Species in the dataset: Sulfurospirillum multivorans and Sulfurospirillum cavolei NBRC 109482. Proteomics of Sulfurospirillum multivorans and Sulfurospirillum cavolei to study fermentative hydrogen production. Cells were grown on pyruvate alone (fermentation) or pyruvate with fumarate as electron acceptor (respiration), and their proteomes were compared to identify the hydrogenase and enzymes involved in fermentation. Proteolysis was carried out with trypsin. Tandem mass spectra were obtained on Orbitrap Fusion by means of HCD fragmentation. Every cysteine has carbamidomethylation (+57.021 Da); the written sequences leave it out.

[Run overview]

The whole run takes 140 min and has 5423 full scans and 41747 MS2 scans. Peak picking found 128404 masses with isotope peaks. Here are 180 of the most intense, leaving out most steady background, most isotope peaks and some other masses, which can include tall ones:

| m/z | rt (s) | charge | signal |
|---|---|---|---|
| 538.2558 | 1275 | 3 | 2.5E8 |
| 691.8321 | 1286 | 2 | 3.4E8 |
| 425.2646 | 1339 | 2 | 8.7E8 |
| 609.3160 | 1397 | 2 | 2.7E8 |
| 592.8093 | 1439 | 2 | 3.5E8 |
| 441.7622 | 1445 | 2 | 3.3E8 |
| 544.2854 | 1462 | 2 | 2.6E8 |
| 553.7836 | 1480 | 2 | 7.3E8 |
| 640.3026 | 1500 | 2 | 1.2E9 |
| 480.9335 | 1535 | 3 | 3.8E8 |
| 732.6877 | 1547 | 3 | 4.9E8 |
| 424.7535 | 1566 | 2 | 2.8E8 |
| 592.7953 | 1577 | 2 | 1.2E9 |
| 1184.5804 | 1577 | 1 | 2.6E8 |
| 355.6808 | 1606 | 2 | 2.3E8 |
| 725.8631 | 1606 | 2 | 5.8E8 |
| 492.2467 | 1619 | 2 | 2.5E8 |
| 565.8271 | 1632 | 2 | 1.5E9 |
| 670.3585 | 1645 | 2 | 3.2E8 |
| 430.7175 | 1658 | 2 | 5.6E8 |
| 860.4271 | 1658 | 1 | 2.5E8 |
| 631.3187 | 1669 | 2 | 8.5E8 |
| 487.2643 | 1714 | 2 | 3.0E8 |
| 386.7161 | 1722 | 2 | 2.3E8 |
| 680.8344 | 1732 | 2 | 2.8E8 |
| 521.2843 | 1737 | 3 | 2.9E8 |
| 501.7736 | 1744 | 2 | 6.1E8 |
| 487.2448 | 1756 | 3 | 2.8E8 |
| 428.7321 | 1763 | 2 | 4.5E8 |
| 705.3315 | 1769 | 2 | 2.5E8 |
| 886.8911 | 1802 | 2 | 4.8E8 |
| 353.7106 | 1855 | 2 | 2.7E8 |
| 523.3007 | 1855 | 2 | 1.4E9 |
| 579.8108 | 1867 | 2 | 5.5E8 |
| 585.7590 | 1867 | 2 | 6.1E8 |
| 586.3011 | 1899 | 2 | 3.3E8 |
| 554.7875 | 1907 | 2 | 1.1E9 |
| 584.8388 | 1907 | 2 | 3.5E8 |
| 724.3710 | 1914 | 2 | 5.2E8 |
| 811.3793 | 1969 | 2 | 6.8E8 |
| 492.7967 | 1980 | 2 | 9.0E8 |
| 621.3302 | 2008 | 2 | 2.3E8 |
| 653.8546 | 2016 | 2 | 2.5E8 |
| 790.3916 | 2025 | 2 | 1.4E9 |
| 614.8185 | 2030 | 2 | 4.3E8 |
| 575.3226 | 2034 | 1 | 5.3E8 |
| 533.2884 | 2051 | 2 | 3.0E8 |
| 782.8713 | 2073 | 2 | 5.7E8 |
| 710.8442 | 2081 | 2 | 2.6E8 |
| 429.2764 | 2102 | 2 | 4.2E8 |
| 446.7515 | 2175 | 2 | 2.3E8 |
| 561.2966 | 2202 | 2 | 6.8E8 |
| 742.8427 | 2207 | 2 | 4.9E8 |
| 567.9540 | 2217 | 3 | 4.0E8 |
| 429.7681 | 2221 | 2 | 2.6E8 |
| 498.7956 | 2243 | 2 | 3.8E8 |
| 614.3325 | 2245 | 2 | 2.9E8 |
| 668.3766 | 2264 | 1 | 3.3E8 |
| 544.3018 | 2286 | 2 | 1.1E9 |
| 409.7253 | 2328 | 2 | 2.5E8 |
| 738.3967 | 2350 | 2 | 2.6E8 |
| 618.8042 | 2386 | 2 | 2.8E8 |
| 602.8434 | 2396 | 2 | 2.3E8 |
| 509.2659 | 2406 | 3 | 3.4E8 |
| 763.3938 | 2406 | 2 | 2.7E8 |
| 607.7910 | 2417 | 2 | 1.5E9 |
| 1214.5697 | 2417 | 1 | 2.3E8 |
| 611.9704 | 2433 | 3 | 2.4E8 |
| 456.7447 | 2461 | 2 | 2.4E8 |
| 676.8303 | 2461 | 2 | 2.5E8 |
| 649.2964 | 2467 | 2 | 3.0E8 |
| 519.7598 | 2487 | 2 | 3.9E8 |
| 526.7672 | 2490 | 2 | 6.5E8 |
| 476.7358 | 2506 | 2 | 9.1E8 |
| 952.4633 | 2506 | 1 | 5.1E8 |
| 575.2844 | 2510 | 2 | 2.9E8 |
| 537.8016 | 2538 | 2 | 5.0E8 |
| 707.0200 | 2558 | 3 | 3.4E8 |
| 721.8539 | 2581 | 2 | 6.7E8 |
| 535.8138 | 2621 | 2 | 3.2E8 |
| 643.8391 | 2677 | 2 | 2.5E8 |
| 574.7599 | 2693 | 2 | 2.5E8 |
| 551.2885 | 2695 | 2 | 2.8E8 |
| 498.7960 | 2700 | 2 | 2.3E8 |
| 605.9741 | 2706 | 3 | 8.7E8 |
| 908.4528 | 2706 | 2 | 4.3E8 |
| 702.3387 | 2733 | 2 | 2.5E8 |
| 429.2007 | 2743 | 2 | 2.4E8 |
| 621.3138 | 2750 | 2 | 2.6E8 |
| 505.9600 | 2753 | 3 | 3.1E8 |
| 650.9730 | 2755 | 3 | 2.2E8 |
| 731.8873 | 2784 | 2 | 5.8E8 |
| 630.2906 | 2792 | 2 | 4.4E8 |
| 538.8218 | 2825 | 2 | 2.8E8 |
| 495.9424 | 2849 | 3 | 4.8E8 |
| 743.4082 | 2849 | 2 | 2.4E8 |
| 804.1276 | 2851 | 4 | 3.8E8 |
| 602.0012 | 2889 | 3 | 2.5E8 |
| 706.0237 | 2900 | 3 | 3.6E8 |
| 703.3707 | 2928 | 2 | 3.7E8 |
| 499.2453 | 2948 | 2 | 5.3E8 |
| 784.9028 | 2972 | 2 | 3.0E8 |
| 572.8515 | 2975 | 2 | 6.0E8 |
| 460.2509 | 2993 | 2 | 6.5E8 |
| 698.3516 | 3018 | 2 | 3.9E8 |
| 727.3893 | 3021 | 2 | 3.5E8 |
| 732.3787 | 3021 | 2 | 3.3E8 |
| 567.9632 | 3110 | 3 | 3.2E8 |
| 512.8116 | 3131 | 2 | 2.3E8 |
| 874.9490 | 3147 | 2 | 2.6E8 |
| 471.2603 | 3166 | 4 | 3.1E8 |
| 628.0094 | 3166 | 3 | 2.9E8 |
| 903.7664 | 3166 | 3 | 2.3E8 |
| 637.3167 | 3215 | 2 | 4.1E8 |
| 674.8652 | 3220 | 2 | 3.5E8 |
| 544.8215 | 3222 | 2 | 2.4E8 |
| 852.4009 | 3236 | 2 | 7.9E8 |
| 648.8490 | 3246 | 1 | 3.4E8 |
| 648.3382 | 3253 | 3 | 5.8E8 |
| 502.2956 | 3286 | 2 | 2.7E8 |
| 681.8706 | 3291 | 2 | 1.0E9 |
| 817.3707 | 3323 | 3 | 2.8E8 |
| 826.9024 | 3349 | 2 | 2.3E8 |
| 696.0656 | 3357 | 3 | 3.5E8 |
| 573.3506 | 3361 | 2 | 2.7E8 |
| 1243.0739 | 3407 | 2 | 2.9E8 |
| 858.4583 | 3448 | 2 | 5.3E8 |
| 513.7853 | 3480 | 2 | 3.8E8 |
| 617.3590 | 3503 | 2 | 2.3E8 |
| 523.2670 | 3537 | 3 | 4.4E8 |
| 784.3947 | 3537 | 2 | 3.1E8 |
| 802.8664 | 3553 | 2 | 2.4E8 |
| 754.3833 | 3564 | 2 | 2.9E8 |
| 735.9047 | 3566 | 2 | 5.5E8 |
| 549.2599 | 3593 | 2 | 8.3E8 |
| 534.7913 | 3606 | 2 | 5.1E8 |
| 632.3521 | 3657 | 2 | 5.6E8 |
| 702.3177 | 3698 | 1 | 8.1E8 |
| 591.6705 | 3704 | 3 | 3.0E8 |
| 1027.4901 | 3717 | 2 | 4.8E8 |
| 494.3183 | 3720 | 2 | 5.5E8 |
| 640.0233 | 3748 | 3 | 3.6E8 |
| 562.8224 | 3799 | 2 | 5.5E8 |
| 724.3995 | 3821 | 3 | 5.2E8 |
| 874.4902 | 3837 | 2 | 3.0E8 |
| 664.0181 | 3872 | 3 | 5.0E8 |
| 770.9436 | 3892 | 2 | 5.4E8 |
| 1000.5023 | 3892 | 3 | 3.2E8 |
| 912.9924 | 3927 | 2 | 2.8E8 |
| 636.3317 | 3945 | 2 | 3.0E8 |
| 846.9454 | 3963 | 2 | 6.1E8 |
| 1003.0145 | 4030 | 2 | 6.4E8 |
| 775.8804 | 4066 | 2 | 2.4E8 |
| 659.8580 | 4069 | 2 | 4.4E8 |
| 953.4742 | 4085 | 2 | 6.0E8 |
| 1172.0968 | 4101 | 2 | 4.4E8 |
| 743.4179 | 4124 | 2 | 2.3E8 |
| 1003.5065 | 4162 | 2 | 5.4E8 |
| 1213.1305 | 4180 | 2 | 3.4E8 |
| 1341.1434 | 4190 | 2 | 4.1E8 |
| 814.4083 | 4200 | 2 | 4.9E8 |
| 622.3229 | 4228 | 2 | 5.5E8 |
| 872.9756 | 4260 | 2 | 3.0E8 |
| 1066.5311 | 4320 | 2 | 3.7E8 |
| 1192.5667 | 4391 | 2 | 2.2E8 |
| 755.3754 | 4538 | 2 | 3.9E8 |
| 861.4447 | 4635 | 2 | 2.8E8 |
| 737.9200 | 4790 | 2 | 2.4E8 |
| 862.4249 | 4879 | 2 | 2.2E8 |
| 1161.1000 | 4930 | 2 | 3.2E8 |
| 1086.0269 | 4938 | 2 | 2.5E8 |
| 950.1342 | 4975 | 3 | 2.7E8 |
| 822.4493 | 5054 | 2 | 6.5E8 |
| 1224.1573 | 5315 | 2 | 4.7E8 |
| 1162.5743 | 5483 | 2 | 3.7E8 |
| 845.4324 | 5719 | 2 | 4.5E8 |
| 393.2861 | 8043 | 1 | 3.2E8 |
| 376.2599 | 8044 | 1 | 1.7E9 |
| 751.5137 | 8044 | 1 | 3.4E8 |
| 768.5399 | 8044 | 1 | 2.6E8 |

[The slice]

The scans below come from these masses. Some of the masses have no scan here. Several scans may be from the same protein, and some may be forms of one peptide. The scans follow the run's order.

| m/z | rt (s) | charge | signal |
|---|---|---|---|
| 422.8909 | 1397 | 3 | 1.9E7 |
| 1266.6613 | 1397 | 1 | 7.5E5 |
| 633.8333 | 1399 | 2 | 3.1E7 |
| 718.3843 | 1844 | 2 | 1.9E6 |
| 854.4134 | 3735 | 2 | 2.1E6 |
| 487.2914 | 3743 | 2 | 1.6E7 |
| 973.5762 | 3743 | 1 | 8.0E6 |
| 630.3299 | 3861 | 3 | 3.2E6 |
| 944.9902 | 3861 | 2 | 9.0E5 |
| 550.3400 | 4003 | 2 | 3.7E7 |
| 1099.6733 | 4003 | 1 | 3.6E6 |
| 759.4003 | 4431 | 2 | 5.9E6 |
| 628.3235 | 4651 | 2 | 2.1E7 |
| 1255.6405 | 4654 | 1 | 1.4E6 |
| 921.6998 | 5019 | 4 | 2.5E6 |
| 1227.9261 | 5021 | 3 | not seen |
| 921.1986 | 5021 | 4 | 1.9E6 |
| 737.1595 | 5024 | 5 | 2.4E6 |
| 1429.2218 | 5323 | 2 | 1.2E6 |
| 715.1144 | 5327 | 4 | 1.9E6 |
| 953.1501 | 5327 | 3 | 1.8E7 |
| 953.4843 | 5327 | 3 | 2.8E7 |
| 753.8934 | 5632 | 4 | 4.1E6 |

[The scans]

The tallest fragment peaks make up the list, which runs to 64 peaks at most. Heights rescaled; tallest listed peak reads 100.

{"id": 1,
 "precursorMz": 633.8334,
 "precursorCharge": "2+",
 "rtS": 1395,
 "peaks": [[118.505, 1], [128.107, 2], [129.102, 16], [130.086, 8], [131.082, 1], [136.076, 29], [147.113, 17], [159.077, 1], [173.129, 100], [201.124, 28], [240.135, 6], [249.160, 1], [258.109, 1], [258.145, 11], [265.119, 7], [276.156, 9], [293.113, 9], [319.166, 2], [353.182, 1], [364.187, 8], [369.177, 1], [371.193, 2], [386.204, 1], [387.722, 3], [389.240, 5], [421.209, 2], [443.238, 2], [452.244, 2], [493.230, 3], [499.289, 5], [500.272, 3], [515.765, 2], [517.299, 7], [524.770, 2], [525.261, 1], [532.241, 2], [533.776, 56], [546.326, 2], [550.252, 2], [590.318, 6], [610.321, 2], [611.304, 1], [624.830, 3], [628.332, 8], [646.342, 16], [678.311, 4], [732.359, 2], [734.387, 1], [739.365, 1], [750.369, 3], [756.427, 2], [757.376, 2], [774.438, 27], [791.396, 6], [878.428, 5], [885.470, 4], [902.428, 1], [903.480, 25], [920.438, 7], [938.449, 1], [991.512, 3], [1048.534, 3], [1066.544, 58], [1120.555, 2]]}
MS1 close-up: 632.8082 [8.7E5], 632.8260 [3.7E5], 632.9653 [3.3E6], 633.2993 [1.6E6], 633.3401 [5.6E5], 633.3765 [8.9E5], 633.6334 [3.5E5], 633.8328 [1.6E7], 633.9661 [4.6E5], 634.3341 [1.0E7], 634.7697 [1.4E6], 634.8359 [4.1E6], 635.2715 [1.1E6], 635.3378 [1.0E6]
Matched peaks: 147.113 y1, 276.156 y2, 389.240 y3, 517.299 y4, 646.342 y5, 774.438 y6, 387.722 y6(2+), 903.480 y7, 452.244 y7(2+), 1066.544 y8, 533.776 y8(2+), 590.318 y9(2+), 201.124 b2, 364.187 b3, 493.230 b4, 750.369 b6, 878.428 b7, 991.512 b8, 1120.555 b9, 129.102 y1-18, 130.086 y1-17, 258.145 y2-18, 499.289 y4-18, 500.272 y4-17, 628.332 y5-18, 756.427 y6-18, 885.470 y7-18, 443.238 y7-18(2+), 1048.534 y8-18, 524.770 y8-18(2+), 525.261 y8-17(2+), 732.359 b6-18, 173.129 a2, 624.830 precursor-18(2+), 258.109 int EQ, 265.119 int YE-28, 293.113 int YE, 353.182 int EQL-18, 371.193 int EQL, 386.204 int KEQ, 421.209 int YEK, 550.252 int YEKE, 136.076 immonium Y
Match: SIYEKEQLEK, confident

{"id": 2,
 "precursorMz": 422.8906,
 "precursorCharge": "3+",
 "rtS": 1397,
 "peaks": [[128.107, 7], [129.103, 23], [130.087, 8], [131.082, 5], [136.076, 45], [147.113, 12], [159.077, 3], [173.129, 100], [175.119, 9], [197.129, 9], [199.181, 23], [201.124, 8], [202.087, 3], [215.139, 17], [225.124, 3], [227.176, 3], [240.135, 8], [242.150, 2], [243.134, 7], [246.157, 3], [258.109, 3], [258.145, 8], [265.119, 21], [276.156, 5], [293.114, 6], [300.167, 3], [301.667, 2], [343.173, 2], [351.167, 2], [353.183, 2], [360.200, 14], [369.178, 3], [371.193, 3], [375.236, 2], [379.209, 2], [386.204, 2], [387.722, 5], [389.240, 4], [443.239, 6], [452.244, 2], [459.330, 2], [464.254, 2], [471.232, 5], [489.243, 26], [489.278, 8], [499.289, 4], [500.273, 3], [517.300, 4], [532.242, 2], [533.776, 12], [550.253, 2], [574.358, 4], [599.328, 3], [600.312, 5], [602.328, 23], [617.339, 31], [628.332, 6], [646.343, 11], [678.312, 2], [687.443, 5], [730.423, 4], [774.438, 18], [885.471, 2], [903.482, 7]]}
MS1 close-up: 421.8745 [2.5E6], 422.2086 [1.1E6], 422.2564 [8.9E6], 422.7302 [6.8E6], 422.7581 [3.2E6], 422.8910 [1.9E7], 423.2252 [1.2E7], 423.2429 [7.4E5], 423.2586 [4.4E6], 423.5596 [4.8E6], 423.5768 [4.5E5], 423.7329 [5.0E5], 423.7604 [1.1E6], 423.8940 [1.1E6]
Same neutral mass as scan 1, at another charge and at about the same time. Shared peaks include scan 1's y3, y4, y5, y6, y6(2+), y7, y7(2+) and y8(2+).
Matched peaks: 147.113 y1, 276.156 y2, 389.240 y3, 517.300 y4, 646.343 y5, 774.438 y6, 387.722 y6(2+), 903.482 y7, 452.244 y7(2+), 533.776 y8(2+), 201.124 b2, 129.103 y1-18, 130.087 y1-17, 258.145 y2-18, 499.289 y4-18, 500.273 y4-17, 628.332 y5-18, 379.209 y6-17(2+), 885.471 y7-18, 443.239 y7-18(2+), 173.129 a2, 215.139 int LE-28, 225.124 int LE-18, 242.150 int QL, 243.134 int LE, 258.109 int EQ, 265.119 int YE-28, 293.114 int YE, 353.183 int EQL-18, 371.193 int EQL, 386.204 int KEQ, 550.253 int YEKE, 136.076 immonium Y
Match: SIYEKEQLEK, confident

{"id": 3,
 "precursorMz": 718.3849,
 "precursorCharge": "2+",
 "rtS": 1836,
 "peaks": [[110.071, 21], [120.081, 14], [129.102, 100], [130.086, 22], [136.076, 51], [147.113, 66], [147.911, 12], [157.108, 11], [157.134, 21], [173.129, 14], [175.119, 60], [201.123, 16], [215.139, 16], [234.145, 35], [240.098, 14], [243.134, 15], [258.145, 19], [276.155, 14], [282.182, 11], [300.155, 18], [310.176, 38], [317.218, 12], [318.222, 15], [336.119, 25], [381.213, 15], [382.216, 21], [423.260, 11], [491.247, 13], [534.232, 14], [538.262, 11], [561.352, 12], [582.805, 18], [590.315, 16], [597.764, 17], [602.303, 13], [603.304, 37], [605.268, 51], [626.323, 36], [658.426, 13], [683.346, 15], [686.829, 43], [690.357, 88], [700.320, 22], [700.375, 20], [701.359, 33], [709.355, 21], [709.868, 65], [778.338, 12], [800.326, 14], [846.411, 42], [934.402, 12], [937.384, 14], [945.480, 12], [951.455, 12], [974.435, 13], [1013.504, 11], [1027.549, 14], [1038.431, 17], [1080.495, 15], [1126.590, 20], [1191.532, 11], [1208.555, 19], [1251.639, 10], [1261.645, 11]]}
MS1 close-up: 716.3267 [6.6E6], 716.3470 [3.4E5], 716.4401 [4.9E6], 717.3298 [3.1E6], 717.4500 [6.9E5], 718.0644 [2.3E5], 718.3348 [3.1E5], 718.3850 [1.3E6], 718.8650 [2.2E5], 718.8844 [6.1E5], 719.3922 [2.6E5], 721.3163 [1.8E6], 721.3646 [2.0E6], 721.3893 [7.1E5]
Matched peaks: 147.113 y1, 310.176 y2, 423.260 y3, 1027.549 y8, 582.805 y9(2+), 1251.639 y10, 626.323 y10(2+), 538.262 b5, 1013.504 b9, 1126.590 b10, 129.102 y1-18, 130.086 y1-17, 157.134 a2, 709.868 precursor-17(2+), 110.071 immonium H, 120.081 immonium F, 136.076 immonium Y
Match: AISHEKEAFLYK, confident

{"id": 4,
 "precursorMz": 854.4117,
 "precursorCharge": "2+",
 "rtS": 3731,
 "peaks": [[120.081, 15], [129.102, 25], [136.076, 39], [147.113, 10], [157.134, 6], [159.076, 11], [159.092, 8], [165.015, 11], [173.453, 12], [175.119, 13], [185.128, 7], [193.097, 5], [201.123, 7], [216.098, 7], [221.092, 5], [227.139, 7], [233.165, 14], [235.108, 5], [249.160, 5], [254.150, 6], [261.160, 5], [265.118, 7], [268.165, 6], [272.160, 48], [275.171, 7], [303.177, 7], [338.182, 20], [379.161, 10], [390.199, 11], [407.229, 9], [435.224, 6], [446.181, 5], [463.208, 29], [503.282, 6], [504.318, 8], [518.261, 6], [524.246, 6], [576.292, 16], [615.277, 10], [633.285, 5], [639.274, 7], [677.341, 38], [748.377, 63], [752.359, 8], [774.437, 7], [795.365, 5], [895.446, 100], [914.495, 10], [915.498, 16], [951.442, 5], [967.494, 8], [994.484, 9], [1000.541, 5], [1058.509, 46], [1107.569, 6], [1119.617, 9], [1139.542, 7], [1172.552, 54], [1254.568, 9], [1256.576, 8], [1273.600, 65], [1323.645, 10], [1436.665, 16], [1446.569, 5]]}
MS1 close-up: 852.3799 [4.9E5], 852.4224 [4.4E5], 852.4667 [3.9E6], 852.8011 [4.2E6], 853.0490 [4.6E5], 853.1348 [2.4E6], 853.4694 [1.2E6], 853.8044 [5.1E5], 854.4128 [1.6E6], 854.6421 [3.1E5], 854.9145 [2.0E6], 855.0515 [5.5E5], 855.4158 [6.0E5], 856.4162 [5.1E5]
Matched peaks: 175.119 y1, 303.177 y2, 463.208 y3, 576.292 y4, 677.341 y5, 748.377 y6, 895.446 y7, 1058.509 y8, 1172.552 y9, 1273.600 y10, 1436.665 y11, 159.076 b2, 272.160 b3, 435.224 b4, 446.181 y3-17, 1256.576 y10-17, 254.150 b3-18, 518.261 b5-18, 633.285 b6-17, 795.365 b7-18, 407.229 a4, 216.098 int TN, 265.118 int YT, 379.161 int YTN, 120.081 immonium F, 136.076 immonium Y
Match: TGLYTNYFATICQR, confident

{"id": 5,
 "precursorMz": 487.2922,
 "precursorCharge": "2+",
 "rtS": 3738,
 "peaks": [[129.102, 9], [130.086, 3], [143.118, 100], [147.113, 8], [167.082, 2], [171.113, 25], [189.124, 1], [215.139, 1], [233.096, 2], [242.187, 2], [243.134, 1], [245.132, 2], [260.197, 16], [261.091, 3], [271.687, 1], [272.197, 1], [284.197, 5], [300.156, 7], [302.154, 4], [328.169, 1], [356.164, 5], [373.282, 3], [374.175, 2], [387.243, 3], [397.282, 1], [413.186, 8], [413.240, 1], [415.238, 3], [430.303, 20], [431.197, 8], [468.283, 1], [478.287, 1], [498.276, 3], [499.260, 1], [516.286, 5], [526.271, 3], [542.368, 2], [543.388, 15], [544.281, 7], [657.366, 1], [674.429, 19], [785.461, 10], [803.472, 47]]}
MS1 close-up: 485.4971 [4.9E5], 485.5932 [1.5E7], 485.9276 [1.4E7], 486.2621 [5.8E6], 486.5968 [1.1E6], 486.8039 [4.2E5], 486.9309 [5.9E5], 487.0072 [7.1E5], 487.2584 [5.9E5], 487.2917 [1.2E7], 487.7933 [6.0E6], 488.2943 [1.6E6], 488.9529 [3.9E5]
Matched peaks: 147.113 y1, 260.197 y2, 373.282 y3, 430.303 y4, 543.388 y5, 272.197 y5(2+), 674.429 y6, 803.472 y7, 171.113 b2, 300.156 b3, 431.197 b4, 544.281 b5, 129.102 y1-18, 130.086 y1-17, 242.187 y2-18, 785.461 y7-18, 413.186 b4-18, 526.271 b5-18, 143.118 a2, 516.286 a5, 478.287 precursor-18(2+), 215.139 int IE-28, 233.096 int EM-28, 243.134 int IE, 245.132 int ML, 261.091 int EM, 284.197 int LGI, 302.154 int MLG, 356.164 int IEM-18, 374.175 int IEM, 397.282 int LGIL, 415.238 int MLGI
Match: GIEMLGILK, confident

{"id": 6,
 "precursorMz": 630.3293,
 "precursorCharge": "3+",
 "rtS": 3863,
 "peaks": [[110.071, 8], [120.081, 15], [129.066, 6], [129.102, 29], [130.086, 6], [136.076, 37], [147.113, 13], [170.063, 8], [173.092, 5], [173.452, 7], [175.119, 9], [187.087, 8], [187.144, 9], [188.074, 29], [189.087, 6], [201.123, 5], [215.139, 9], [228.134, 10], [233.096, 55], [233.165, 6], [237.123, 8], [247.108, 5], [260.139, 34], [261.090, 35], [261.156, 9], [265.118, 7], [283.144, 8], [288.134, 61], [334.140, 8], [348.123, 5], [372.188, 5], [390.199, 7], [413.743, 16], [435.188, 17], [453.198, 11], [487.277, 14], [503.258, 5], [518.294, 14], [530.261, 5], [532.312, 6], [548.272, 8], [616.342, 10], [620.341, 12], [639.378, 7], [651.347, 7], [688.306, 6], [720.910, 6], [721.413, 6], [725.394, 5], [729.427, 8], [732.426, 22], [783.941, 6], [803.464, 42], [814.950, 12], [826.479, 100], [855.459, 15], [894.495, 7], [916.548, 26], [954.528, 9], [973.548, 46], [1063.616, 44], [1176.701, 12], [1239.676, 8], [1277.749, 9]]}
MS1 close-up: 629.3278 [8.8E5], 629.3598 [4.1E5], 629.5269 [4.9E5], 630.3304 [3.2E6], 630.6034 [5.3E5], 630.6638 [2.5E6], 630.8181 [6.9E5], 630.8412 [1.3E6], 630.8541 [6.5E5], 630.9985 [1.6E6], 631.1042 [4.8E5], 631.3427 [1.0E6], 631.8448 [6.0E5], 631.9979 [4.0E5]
Matched peaks: 147.113 y1, 261.156 y2, 390.199 y3, 518.294 y4, 732.426 y6, 803.464 y7, 916.548 y8, 1063.616 y9, 532.312 y9(2+), 1176.701 y10, 1277.749 y11, 639.378 y11(2+), 720.910 y12(2+), 814.950 y14(2+), 261.090 b2, 348.123 b3, 129.102 y1-18, 130.086 y1-17, 372.188 y3-18, 233.096 a2, 453.198 int STYT, 120.081 immonium F, 136.076 immonium Y, 721.413 y12(2+) isotope
Match: MESTYTIFLATLKENK, confident

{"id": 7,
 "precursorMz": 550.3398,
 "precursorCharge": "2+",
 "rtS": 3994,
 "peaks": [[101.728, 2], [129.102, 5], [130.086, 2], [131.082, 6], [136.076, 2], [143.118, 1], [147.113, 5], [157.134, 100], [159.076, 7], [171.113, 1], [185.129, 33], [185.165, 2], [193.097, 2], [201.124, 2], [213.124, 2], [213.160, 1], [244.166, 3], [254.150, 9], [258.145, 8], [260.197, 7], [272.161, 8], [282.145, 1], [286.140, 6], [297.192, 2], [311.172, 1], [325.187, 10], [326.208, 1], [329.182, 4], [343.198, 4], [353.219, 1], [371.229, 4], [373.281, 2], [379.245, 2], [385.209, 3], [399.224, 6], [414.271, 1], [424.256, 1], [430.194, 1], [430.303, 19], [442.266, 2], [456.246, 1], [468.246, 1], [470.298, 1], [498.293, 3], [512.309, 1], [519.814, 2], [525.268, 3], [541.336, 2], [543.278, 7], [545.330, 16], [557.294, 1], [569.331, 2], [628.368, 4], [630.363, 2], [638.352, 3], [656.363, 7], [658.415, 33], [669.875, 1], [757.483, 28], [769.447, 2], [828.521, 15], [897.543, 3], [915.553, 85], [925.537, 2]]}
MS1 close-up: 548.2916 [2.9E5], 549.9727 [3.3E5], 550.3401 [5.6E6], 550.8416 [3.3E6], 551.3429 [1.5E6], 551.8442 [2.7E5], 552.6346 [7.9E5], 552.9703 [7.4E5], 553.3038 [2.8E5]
Matched peaks: 147.113 y1, 260.197 y2, 373.281 y3, 430.303 y4, 545.330 y5, 658.415 y6, 757.483 y7, 379.245 y7(2+), 828.521 y8, 915.553 y9, 185.129 b2, 272.161 b3, 343.198 b4, 442.266 b5, 129.102 y1-18, 130.086 y1-17, 897.543 y9-18, 254.150 b3-18, 325.187 b4-18, 424.256 b5-18, 157.134 a2, 244.166 a3, 414.271 a5, 541.336 precursor-18(2+), 131.082 int SA-28, 143.118 int AV-28, 159.076 int SA, 171.113 int AV, 185.165 int VI-28, 201.124 int IS, 213.160 int VI, 258.145 int SAV, 286.140 int IDG, 371.229 int ISAV, 385.209 int VIDG, 399.224 int AVID
Match: AISAVIDGLLK, confident

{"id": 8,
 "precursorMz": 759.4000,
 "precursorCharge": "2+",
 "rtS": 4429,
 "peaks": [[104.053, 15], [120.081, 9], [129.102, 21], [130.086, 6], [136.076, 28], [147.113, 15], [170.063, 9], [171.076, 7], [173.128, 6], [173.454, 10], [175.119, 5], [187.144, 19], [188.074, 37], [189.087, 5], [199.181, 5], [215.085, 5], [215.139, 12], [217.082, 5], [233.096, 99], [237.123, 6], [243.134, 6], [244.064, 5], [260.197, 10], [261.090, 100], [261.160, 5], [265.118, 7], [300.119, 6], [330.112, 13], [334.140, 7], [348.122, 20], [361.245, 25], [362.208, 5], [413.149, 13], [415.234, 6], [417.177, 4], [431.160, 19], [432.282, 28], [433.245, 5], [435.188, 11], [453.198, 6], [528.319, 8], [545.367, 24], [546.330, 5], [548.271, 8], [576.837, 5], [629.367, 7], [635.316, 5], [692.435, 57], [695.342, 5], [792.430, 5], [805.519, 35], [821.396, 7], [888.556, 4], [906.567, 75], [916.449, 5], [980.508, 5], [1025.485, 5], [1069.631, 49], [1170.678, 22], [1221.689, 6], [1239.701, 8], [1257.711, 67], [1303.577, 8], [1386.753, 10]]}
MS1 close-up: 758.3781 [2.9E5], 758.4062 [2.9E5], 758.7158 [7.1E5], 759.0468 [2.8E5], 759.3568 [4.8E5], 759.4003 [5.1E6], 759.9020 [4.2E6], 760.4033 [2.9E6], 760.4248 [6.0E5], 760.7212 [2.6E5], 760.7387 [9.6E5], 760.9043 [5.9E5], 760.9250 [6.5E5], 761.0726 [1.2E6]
Compared with scan 6, the neutral mass is about 371.18 Da lighter. The peaks in common include that scan's b2, b3 and y1. Moved by the same mass: that scan's y6 to 361.245 (y3 here), y7 to 432.282 (y4 here), y8 to 545.367 (y5 here), y9 to 692.435 (y6 here), y10 to 805.519 (y7 here).
Matched peaks: 147.113 y1, 260.197 y2, 361.245 y3, 432.282 y4, 545.367 y5, 692.435 y6, 805.519 y7, 906.567 y8, 1069.631 y9, 1170.678 y10, 1257.711 y11, 1386.753 y12, 261.090 b2, 348.122 b3, 129.102 y1-18, 130.086 y1-17, 888.556 y8-18, 576.837 y10-18(2+), 1239.701 y11-18, 330.112 b3-18, 431.160 b4-18, 233.096 a2, 171.076 int ST-18, 187.144 int TI-28, 189.087 int ST, 215.139 int TI, 217.082 int ES, 237.123 int TY-28, 261.160 int IF, 265.118 int TY, 362.208 int TIF, 433.245 int FLAT, 453.198 int STYT, 104.053 immonium M, 120.081 immonium F, 136.076 immonium Y
Match: MESTYTIFLATLK, confident

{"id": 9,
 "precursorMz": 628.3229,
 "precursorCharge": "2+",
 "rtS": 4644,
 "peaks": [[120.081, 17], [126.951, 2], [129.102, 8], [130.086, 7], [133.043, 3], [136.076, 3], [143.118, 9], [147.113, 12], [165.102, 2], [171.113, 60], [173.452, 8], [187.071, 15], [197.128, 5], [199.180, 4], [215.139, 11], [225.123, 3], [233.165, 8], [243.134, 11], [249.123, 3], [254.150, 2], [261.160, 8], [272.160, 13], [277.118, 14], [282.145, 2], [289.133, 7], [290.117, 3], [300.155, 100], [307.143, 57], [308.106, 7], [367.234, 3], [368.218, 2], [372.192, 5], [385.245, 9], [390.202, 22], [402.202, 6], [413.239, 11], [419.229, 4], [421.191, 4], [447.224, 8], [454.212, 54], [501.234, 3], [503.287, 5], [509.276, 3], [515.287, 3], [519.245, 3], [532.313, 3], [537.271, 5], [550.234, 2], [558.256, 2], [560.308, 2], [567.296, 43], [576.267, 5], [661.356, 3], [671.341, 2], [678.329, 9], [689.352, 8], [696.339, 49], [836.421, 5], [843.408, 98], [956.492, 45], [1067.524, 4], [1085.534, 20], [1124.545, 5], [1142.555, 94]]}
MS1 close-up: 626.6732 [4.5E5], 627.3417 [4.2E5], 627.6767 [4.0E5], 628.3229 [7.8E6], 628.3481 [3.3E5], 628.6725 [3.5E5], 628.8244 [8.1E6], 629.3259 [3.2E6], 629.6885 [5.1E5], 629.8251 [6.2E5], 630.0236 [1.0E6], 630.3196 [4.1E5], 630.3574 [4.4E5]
Matched peaks: 147.113 y1, 307.143 y2, 454.212 y3, 567.296 y4, 696.339 y5, 843.408 y6, 956.492 y7, 1085.534 y8, 1142.555 y9, 171.113 b2, 300.155 b3, 413.239 b4, 560.308 b5, 689.352 b6, 129.102 y1-18, 130.086 y1-17, 289.133 y2-18, 290.117 y2-17, 678.329 y5-18, 1067.524 y8-18, 1124.545 y9-18, 282.145 b3-18, 671.341 b6-18, 143.118 a2, 272.160 a3, 385.245 a4, 532.313 a5, 661.356 a6, 187.071 int GE, 215.139 int EL-28, 225.123 int EL-18, 233.165 int LF-28, 243.134 int EL, 249.123 int FE-28, 261.160 int LF, 277.118 int FE, 308.106 int FC, 372.192 int ELF-18, 390.202 int ELF, 421.191 int LFC, 447.224 int GELF, 503.287 int LFEL, 519.245 int ELFE, 537.271 int FELF, 550.234 int ELFC, 120.081 immonium F, 133.043 immonium C(cam)
Match: IGELFELFCK, confident

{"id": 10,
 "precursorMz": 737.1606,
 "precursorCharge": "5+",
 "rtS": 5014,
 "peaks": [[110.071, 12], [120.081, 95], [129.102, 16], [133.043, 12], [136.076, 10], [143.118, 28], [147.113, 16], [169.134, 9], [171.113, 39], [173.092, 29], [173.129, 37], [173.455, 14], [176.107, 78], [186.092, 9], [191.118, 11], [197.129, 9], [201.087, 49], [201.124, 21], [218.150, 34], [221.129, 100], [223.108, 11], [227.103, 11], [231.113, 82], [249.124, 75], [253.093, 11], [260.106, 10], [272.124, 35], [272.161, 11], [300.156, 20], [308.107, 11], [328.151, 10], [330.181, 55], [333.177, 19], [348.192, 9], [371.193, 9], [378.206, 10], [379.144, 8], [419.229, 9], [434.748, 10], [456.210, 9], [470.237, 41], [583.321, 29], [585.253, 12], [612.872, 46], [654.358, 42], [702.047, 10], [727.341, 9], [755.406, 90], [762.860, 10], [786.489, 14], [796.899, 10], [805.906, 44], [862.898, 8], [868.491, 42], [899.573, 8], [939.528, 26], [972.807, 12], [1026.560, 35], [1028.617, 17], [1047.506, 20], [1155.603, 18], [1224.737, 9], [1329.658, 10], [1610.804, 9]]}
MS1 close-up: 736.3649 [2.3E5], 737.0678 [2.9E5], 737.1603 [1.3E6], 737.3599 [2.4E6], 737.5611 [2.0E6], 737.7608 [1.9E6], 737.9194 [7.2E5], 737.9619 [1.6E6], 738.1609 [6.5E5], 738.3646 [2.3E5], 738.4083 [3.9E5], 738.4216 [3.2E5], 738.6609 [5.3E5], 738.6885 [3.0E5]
Matched peaks: 147.113 y1, 218.150 y2, 333.177 y3, 470.237 y4, 583.321 y5, 654.358 y6, 755.406 y7, 378.206 y7(2+), 868.491 y8, 434.748 y8(2+), 939.528 y9, 1026.560 y10, 1155.603 y11, 1610.804 y15, 805.906 y15(2+), 1047.506 y19(2+), 972.807 y26(3+), 249.124 b2, 348.192 b3, 419.229 b4, 129.102 y1-18, 201.124 y2-17, 796.899 y15-18(2+), 231.113 b2-18, 330.181 b3-18, 221.129 a2, 143.118 int VA-28, 171.113 int VA, 173.092 int TA, 201.087 int AE, 227.103 int PE, 253.093 int HD, 260.106 int CV, 272.124 int AEA, 272.161 int TVA, 300.156 int VAE, 308.107 int FC, 328.151 int PET, 371.193 int VAEA, 379.144 int AFC, 456.210 int QPET, 585.253 int PETQE, 110.071 immonium H, 120.081 immonium F, 133.043 immonium C(cam)
Match: FTVAEAFCVLEAHISHMQPETQESALTALHDAK, confident

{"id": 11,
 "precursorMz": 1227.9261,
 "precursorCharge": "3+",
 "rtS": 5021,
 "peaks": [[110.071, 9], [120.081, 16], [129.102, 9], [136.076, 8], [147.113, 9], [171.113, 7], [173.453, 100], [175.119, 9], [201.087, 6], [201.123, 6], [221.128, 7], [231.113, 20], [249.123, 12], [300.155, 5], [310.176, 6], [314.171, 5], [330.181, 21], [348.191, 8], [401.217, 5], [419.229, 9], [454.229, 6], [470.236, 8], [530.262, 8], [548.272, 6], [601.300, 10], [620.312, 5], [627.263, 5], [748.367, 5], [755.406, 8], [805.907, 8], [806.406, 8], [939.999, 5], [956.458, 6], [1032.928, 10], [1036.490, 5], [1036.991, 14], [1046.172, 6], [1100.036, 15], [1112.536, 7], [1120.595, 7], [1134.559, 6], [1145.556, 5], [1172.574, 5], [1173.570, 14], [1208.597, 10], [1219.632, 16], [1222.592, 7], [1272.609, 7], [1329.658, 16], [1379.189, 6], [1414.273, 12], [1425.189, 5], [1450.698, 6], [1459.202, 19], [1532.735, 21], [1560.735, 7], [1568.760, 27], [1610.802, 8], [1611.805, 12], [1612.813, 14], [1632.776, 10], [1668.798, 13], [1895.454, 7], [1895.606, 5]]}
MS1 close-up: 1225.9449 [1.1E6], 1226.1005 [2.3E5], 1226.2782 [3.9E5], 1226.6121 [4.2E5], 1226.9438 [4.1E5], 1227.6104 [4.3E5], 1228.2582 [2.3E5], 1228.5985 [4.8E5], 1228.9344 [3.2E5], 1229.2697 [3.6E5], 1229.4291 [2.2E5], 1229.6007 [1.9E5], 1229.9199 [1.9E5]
Same neutral mass as scan 10, in a different charge state and at about the same time. Recurring here: that scan's b2, b3, b4, y1, y4, y7, y15 and y15(2+).
Matched peaks: 147.113 y1, 470.236 y4, 755.406 y7, 1610.802 y15, 805.907 y15(2+), 1172.574 y21(2+), 1272.609 y23(2+), 249.123 b2, 348.191 b3, 419.229 b4, 548.272 b5, 1036.490 b18(2+), 129.102 y1-18, 201.123 y2-17, 231.113 b2-18, 330.181 b3-18, 401.217 b4-18, 530.262 b5-18, 601.300 b6-18, 748.367 b7-18, 221.128 a2, 300.155 int VAE, 314.171 int LEA, 110.071 immonium H, 120.081 immonium F, 806.406 y15(2+) isotope, 1611.805 y15 isotope, 1612.813 y15 2nd isotope
Match: FTVAEAFCVLEAHISHMQPETQESALTALHDAK, probable

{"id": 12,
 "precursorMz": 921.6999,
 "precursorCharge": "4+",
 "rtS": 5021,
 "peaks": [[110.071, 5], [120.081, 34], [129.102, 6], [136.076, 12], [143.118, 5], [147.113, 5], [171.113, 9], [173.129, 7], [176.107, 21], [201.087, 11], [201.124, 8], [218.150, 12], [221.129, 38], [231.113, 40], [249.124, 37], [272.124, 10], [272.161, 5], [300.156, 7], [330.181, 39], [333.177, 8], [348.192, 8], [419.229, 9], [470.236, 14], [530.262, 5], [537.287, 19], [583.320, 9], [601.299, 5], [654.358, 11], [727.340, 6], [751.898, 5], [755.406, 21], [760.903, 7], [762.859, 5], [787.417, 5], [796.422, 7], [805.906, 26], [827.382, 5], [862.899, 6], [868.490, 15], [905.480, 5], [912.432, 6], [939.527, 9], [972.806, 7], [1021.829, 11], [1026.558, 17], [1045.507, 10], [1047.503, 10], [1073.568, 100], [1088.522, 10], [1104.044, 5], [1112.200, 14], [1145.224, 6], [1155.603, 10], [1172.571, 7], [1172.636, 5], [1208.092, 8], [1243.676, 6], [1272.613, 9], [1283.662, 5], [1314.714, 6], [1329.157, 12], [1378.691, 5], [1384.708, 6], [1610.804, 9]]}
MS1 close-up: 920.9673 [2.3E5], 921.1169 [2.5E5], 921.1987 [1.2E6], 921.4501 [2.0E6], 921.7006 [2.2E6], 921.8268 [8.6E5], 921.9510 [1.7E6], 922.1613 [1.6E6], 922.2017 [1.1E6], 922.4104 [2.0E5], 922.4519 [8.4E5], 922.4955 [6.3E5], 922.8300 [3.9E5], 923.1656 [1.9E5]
Matched peaks: 147.113 y1, 218.150 y2, 333.177 y3, 470.236 y4, 583.320 y5, 654.358 y6, 755.406 y7, 868.490 y8, 939.527 y9, 1026.558 y10, 1155.603 y11, 1283.662 y12, 1384.708 y13, 1610.804 y15, 805.906 y15(2+), 1047.503 y19(2+), 1104.044 y20(2+), 1172.571 y21(2+), 1208.092 y22(2+), 1272.613 y23(2+), 1329.157 y24(2+), 1378.691 y25(2+), 972.806 y26(3+), 1021.829 y27(3+), 1045.507 y28(3+), 1088.522 y29(3+), 1112.200 y30(3+), 1145.224 y31(3+), 249.124 b2, 348.192 b3, 419.229 b4, 129.102 y1-18, 201.124 y2-17, 231.113 b2-18, 330.181 b3-18, 530.262 b5-18, 601.299 b6-18, 221.129 a2, 143.118 int VA-28, 171.113 int VA, 201.087 int AE, 272.124 int AEA, 272.161 int TVA, 300.156 int VAE, 110.071 immonium H, 120.081 immonium F
Match: FTVAEAFCVLEAHISHMQPETQESALTALHDAK selected as M+2, confident

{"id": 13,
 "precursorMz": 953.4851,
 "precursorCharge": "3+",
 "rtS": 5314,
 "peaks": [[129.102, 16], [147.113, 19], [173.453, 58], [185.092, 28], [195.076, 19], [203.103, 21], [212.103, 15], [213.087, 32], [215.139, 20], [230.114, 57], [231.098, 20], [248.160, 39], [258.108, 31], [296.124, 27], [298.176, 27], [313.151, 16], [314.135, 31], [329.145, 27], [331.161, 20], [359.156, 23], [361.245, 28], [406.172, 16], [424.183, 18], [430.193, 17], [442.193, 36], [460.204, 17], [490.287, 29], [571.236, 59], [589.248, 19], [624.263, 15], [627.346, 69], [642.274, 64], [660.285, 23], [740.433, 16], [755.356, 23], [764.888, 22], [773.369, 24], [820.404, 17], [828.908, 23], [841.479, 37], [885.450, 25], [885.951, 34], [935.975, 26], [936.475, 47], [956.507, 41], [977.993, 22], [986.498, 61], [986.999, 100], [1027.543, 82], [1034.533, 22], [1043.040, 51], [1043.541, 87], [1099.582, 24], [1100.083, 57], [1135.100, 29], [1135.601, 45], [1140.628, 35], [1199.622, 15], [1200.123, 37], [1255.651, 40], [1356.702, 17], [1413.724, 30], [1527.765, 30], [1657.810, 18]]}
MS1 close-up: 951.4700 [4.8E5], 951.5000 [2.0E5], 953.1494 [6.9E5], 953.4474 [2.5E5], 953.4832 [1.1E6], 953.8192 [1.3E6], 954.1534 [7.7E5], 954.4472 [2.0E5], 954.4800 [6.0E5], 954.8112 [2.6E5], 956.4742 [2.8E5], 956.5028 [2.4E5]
Matched peaks: 147.113 y1, 248.160 y2, 361.245 y3, 490.287 y4, 627.346 y5, 740.433 y6, 841.479 y7, 956.507 y8, 1027.543 y9, 1140.628 y10, 1255.651 y11, 1356.702 y12, 1413.724 y13, 1527.765 y14, 828.908 y15(2+), 885.450 y16(2+), 935.975 y17(2+), 986.498 y18(2+), 1043.040 y19(2+), 1099.582 y20(2+), 1135.100 y21(2+), 1199.622 y22(2+), 231.098 b2, 460.204 b4, 589.248 b5, 660.285 b6, 773.369 b7, 129.102 y1-18, 977.993 y18-17(2+), 1034.533 y19-17(2+), 213.087 b2-18, 314.135 b3-18, 442.193 b4-18, 571.236 b5-18, 642.274 b6-18, 755.356 b7-18, 203.103 a2, 212.103 int TQ-18, 215.139 int LT, 230.114 int TQ, 258.108 int QE, 313.151 int TTQ-18, 329.145 int QEA, 331.161 int TTQ, 359.156 int TQE, 430.193 int TQEA, 885.951 y16(2+) isotope, 936.475 y17(2+) isotope, 986.999 y18(2+) isotope, 1043.541 y19(2+) isotope, 1100.083 y20(2+) isotope, 1135.601 y21(2+) isotope, 1200.123 y22(2+) isotope
Match: ETTQEALLTTLENGTDIADTIHEITK selected as M+1, confident

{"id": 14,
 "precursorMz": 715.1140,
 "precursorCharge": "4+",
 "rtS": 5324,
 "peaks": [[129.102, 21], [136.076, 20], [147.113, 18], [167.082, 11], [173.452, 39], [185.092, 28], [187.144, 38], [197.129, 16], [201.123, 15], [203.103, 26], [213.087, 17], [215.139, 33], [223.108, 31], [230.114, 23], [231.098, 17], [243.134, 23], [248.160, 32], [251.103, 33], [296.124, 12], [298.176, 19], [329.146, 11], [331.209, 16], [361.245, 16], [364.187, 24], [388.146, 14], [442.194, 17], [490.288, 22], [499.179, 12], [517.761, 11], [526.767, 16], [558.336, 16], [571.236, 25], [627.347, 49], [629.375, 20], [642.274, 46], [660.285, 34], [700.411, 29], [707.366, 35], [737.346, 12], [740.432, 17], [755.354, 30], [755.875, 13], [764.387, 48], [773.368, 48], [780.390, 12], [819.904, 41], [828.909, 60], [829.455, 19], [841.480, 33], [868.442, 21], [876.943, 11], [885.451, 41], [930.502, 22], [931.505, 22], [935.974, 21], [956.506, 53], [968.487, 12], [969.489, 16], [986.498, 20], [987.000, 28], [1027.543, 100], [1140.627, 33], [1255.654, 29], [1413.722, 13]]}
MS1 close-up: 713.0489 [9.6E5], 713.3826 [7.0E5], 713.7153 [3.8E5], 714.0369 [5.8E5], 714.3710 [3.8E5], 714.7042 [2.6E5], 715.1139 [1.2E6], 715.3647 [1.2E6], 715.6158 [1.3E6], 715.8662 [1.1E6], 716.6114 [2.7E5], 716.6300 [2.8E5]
Matched peaks: 147.113 y1, 248.160 y2, 361.245 y3, 490.288 y4, 627.347 y5, 740.432 y6, 841.480 y7, 956.506 y8, 1027.543 y9, 1140.627 y10, 1255.654 y11, 1413.722 y13, 707.366 y13(2+), 764.387 y14(2+), 828.909 y15(2+), 885.451 y16(2+), 935.974 y17(2+), 986.498 y18(2+), 231.098 b2, 660.285 b6, 773.368 b7, 129.102 y1-18, 755.875 y14-17(2+), 819.904 y15-18(2+), 876.943 y16-17(2+), 213.087 b2-18, 442.194 b4-18, 571.236 b5-18, 642.274 b6-18, 755.354 b7-18, 868.442 b8-18, 969.489 b9-18, 203.103 a2, 187.144 int LT-28, 197.129 int LT-18, 215.139 int LT, 230.114 int TQ, 243.134 int LE, 329.146 int QEA, 388.146 int NGTD, 987.000 y18(2+) isotope
Match: ETTQEALLTTLENGTDIADTIHEITK, confident

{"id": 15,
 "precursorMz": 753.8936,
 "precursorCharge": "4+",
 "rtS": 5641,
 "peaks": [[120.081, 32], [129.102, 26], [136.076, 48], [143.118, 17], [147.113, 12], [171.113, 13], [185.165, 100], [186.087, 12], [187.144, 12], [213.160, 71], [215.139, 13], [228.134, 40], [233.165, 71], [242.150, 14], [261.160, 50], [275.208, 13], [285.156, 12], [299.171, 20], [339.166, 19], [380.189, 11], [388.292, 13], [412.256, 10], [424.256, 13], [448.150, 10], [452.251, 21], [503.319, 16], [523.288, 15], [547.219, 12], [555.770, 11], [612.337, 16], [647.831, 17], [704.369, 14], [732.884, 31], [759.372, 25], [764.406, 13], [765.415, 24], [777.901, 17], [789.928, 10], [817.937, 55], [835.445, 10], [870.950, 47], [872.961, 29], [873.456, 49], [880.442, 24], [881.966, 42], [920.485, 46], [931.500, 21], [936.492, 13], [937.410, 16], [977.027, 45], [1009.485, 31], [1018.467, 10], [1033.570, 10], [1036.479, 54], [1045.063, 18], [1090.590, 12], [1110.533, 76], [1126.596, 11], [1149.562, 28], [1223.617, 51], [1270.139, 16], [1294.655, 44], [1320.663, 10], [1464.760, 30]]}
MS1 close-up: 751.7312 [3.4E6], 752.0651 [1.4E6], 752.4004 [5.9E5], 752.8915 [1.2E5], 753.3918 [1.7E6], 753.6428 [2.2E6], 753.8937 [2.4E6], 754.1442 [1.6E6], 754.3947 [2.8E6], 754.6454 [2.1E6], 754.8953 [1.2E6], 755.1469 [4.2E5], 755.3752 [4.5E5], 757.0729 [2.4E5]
Matched peaks: no assignments
Match: unidentified

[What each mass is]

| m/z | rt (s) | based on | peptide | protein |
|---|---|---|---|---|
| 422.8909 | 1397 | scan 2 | SIYEKEQLEK | Uncharacterized protein (A0AA86AP31) |
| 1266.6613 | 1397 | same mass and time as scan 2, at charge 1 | SIYEKEQLEK | Uncharacterized protein (A0AA86AP31) |
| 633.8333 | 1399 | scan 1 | SIYEKEQLEK | Uncharacterized protein (A0AA86AP31) |
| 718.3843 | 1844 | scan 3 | AISHEKEAFLYK | Uncharacterized protein (A0AA86AP31) |
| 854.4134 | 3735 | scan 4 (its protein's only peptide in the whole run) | TGLYTNYFATICQR | Transcriptional regulator, TetR family (A0AA86AMG7) (rests on one peptide) |
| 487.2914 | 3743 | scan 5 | GIEMLGILK | Uncharacterized protein (A0AA86AP31) |
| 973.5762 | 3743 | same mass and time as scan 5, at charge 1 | GIEMLGILK | Uncharacterized protein (A0AA86AP31) |
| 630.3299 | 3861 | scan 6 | MESTYTIFLATLKENK | Uncharacterized protein (A0AA86AP31) |
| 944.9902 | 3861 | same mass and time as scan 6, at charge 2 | MESTYTIFLATLKENK | Uncharacterized protein (A0AA86AP31) |
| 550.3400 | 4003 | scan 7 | AISAVIDGLLK | Uncharacterized protein (A0AA86AP31) |
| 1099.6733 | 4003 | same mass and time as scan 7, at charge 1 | AISAVIDGLLK | Uncharacterized protein (A0AA86AP31) |
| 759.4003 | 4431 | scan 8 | MESTYTIFLATLK | Uncharacterized protein (A0AA86AP31) |
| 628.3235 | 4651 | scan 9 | IGELFELFCK | Uncharacterized protein (A0AA86AP31) |
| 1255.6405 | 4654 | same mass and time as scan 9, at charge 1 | IGELFELFCK | Uncharacterized protein (A0AA86AP31) |
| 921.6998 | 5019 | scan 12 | FTVAEAFCVLEAHISHMQPETQESALTALHDAK selected as M+2 | Uncharacterized protein (A0AA86AP31) |
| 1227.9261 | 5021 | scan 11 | FTVAEAFCVLEAHISHMQPETQESALTALHDAK | Uncharacterized protein (A0AA86AP31) |
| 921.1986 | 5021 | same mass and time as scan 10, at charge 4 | FTVAEAFCVLEAHISHMQPETQESALTALHDAK | Uncharacterized protein (A0AA86AP31) |
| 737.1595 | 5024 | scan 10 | FTVAEAFCVLEAHISHMQPETQESALTALHDAK | Uncharacterized protein (A0AA86AP31) |
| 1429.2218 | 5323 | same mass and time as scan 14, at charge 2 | ETTQEALLTTLENGTDIADTIHEITK | Uncharacterized protein (A0AA86AP31) |
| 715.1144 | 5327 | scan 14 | ETTQEALLTTLENGTDIADTIHEITK | Uncharacterized protein (A0AA86AP31) |
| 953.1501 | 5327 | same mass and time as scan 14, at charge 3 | ETTQEALLTTLENGTDIADTIHEITK | Uncharacterized protein (A0AA86AP31) |
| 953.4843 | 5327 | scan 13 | ETTQEALLTTLENGTDIADTIHEITK selected as M+1 | Uncharacterized protein (A0AA86AP31) |
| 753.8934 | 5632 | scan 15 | unassigned | - |

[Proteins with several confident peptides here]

- Scans 1, 2, 3, 5, 6, 7, 8, 9, 10, 11, 12, 13 and 14: 9 peptides of Uncharacterized protein (SMUL_3239, A0AA86AP31). These scans cover residues 1-16, 50-59, 71-103, 114-146 and 149-183 of its 417 residues.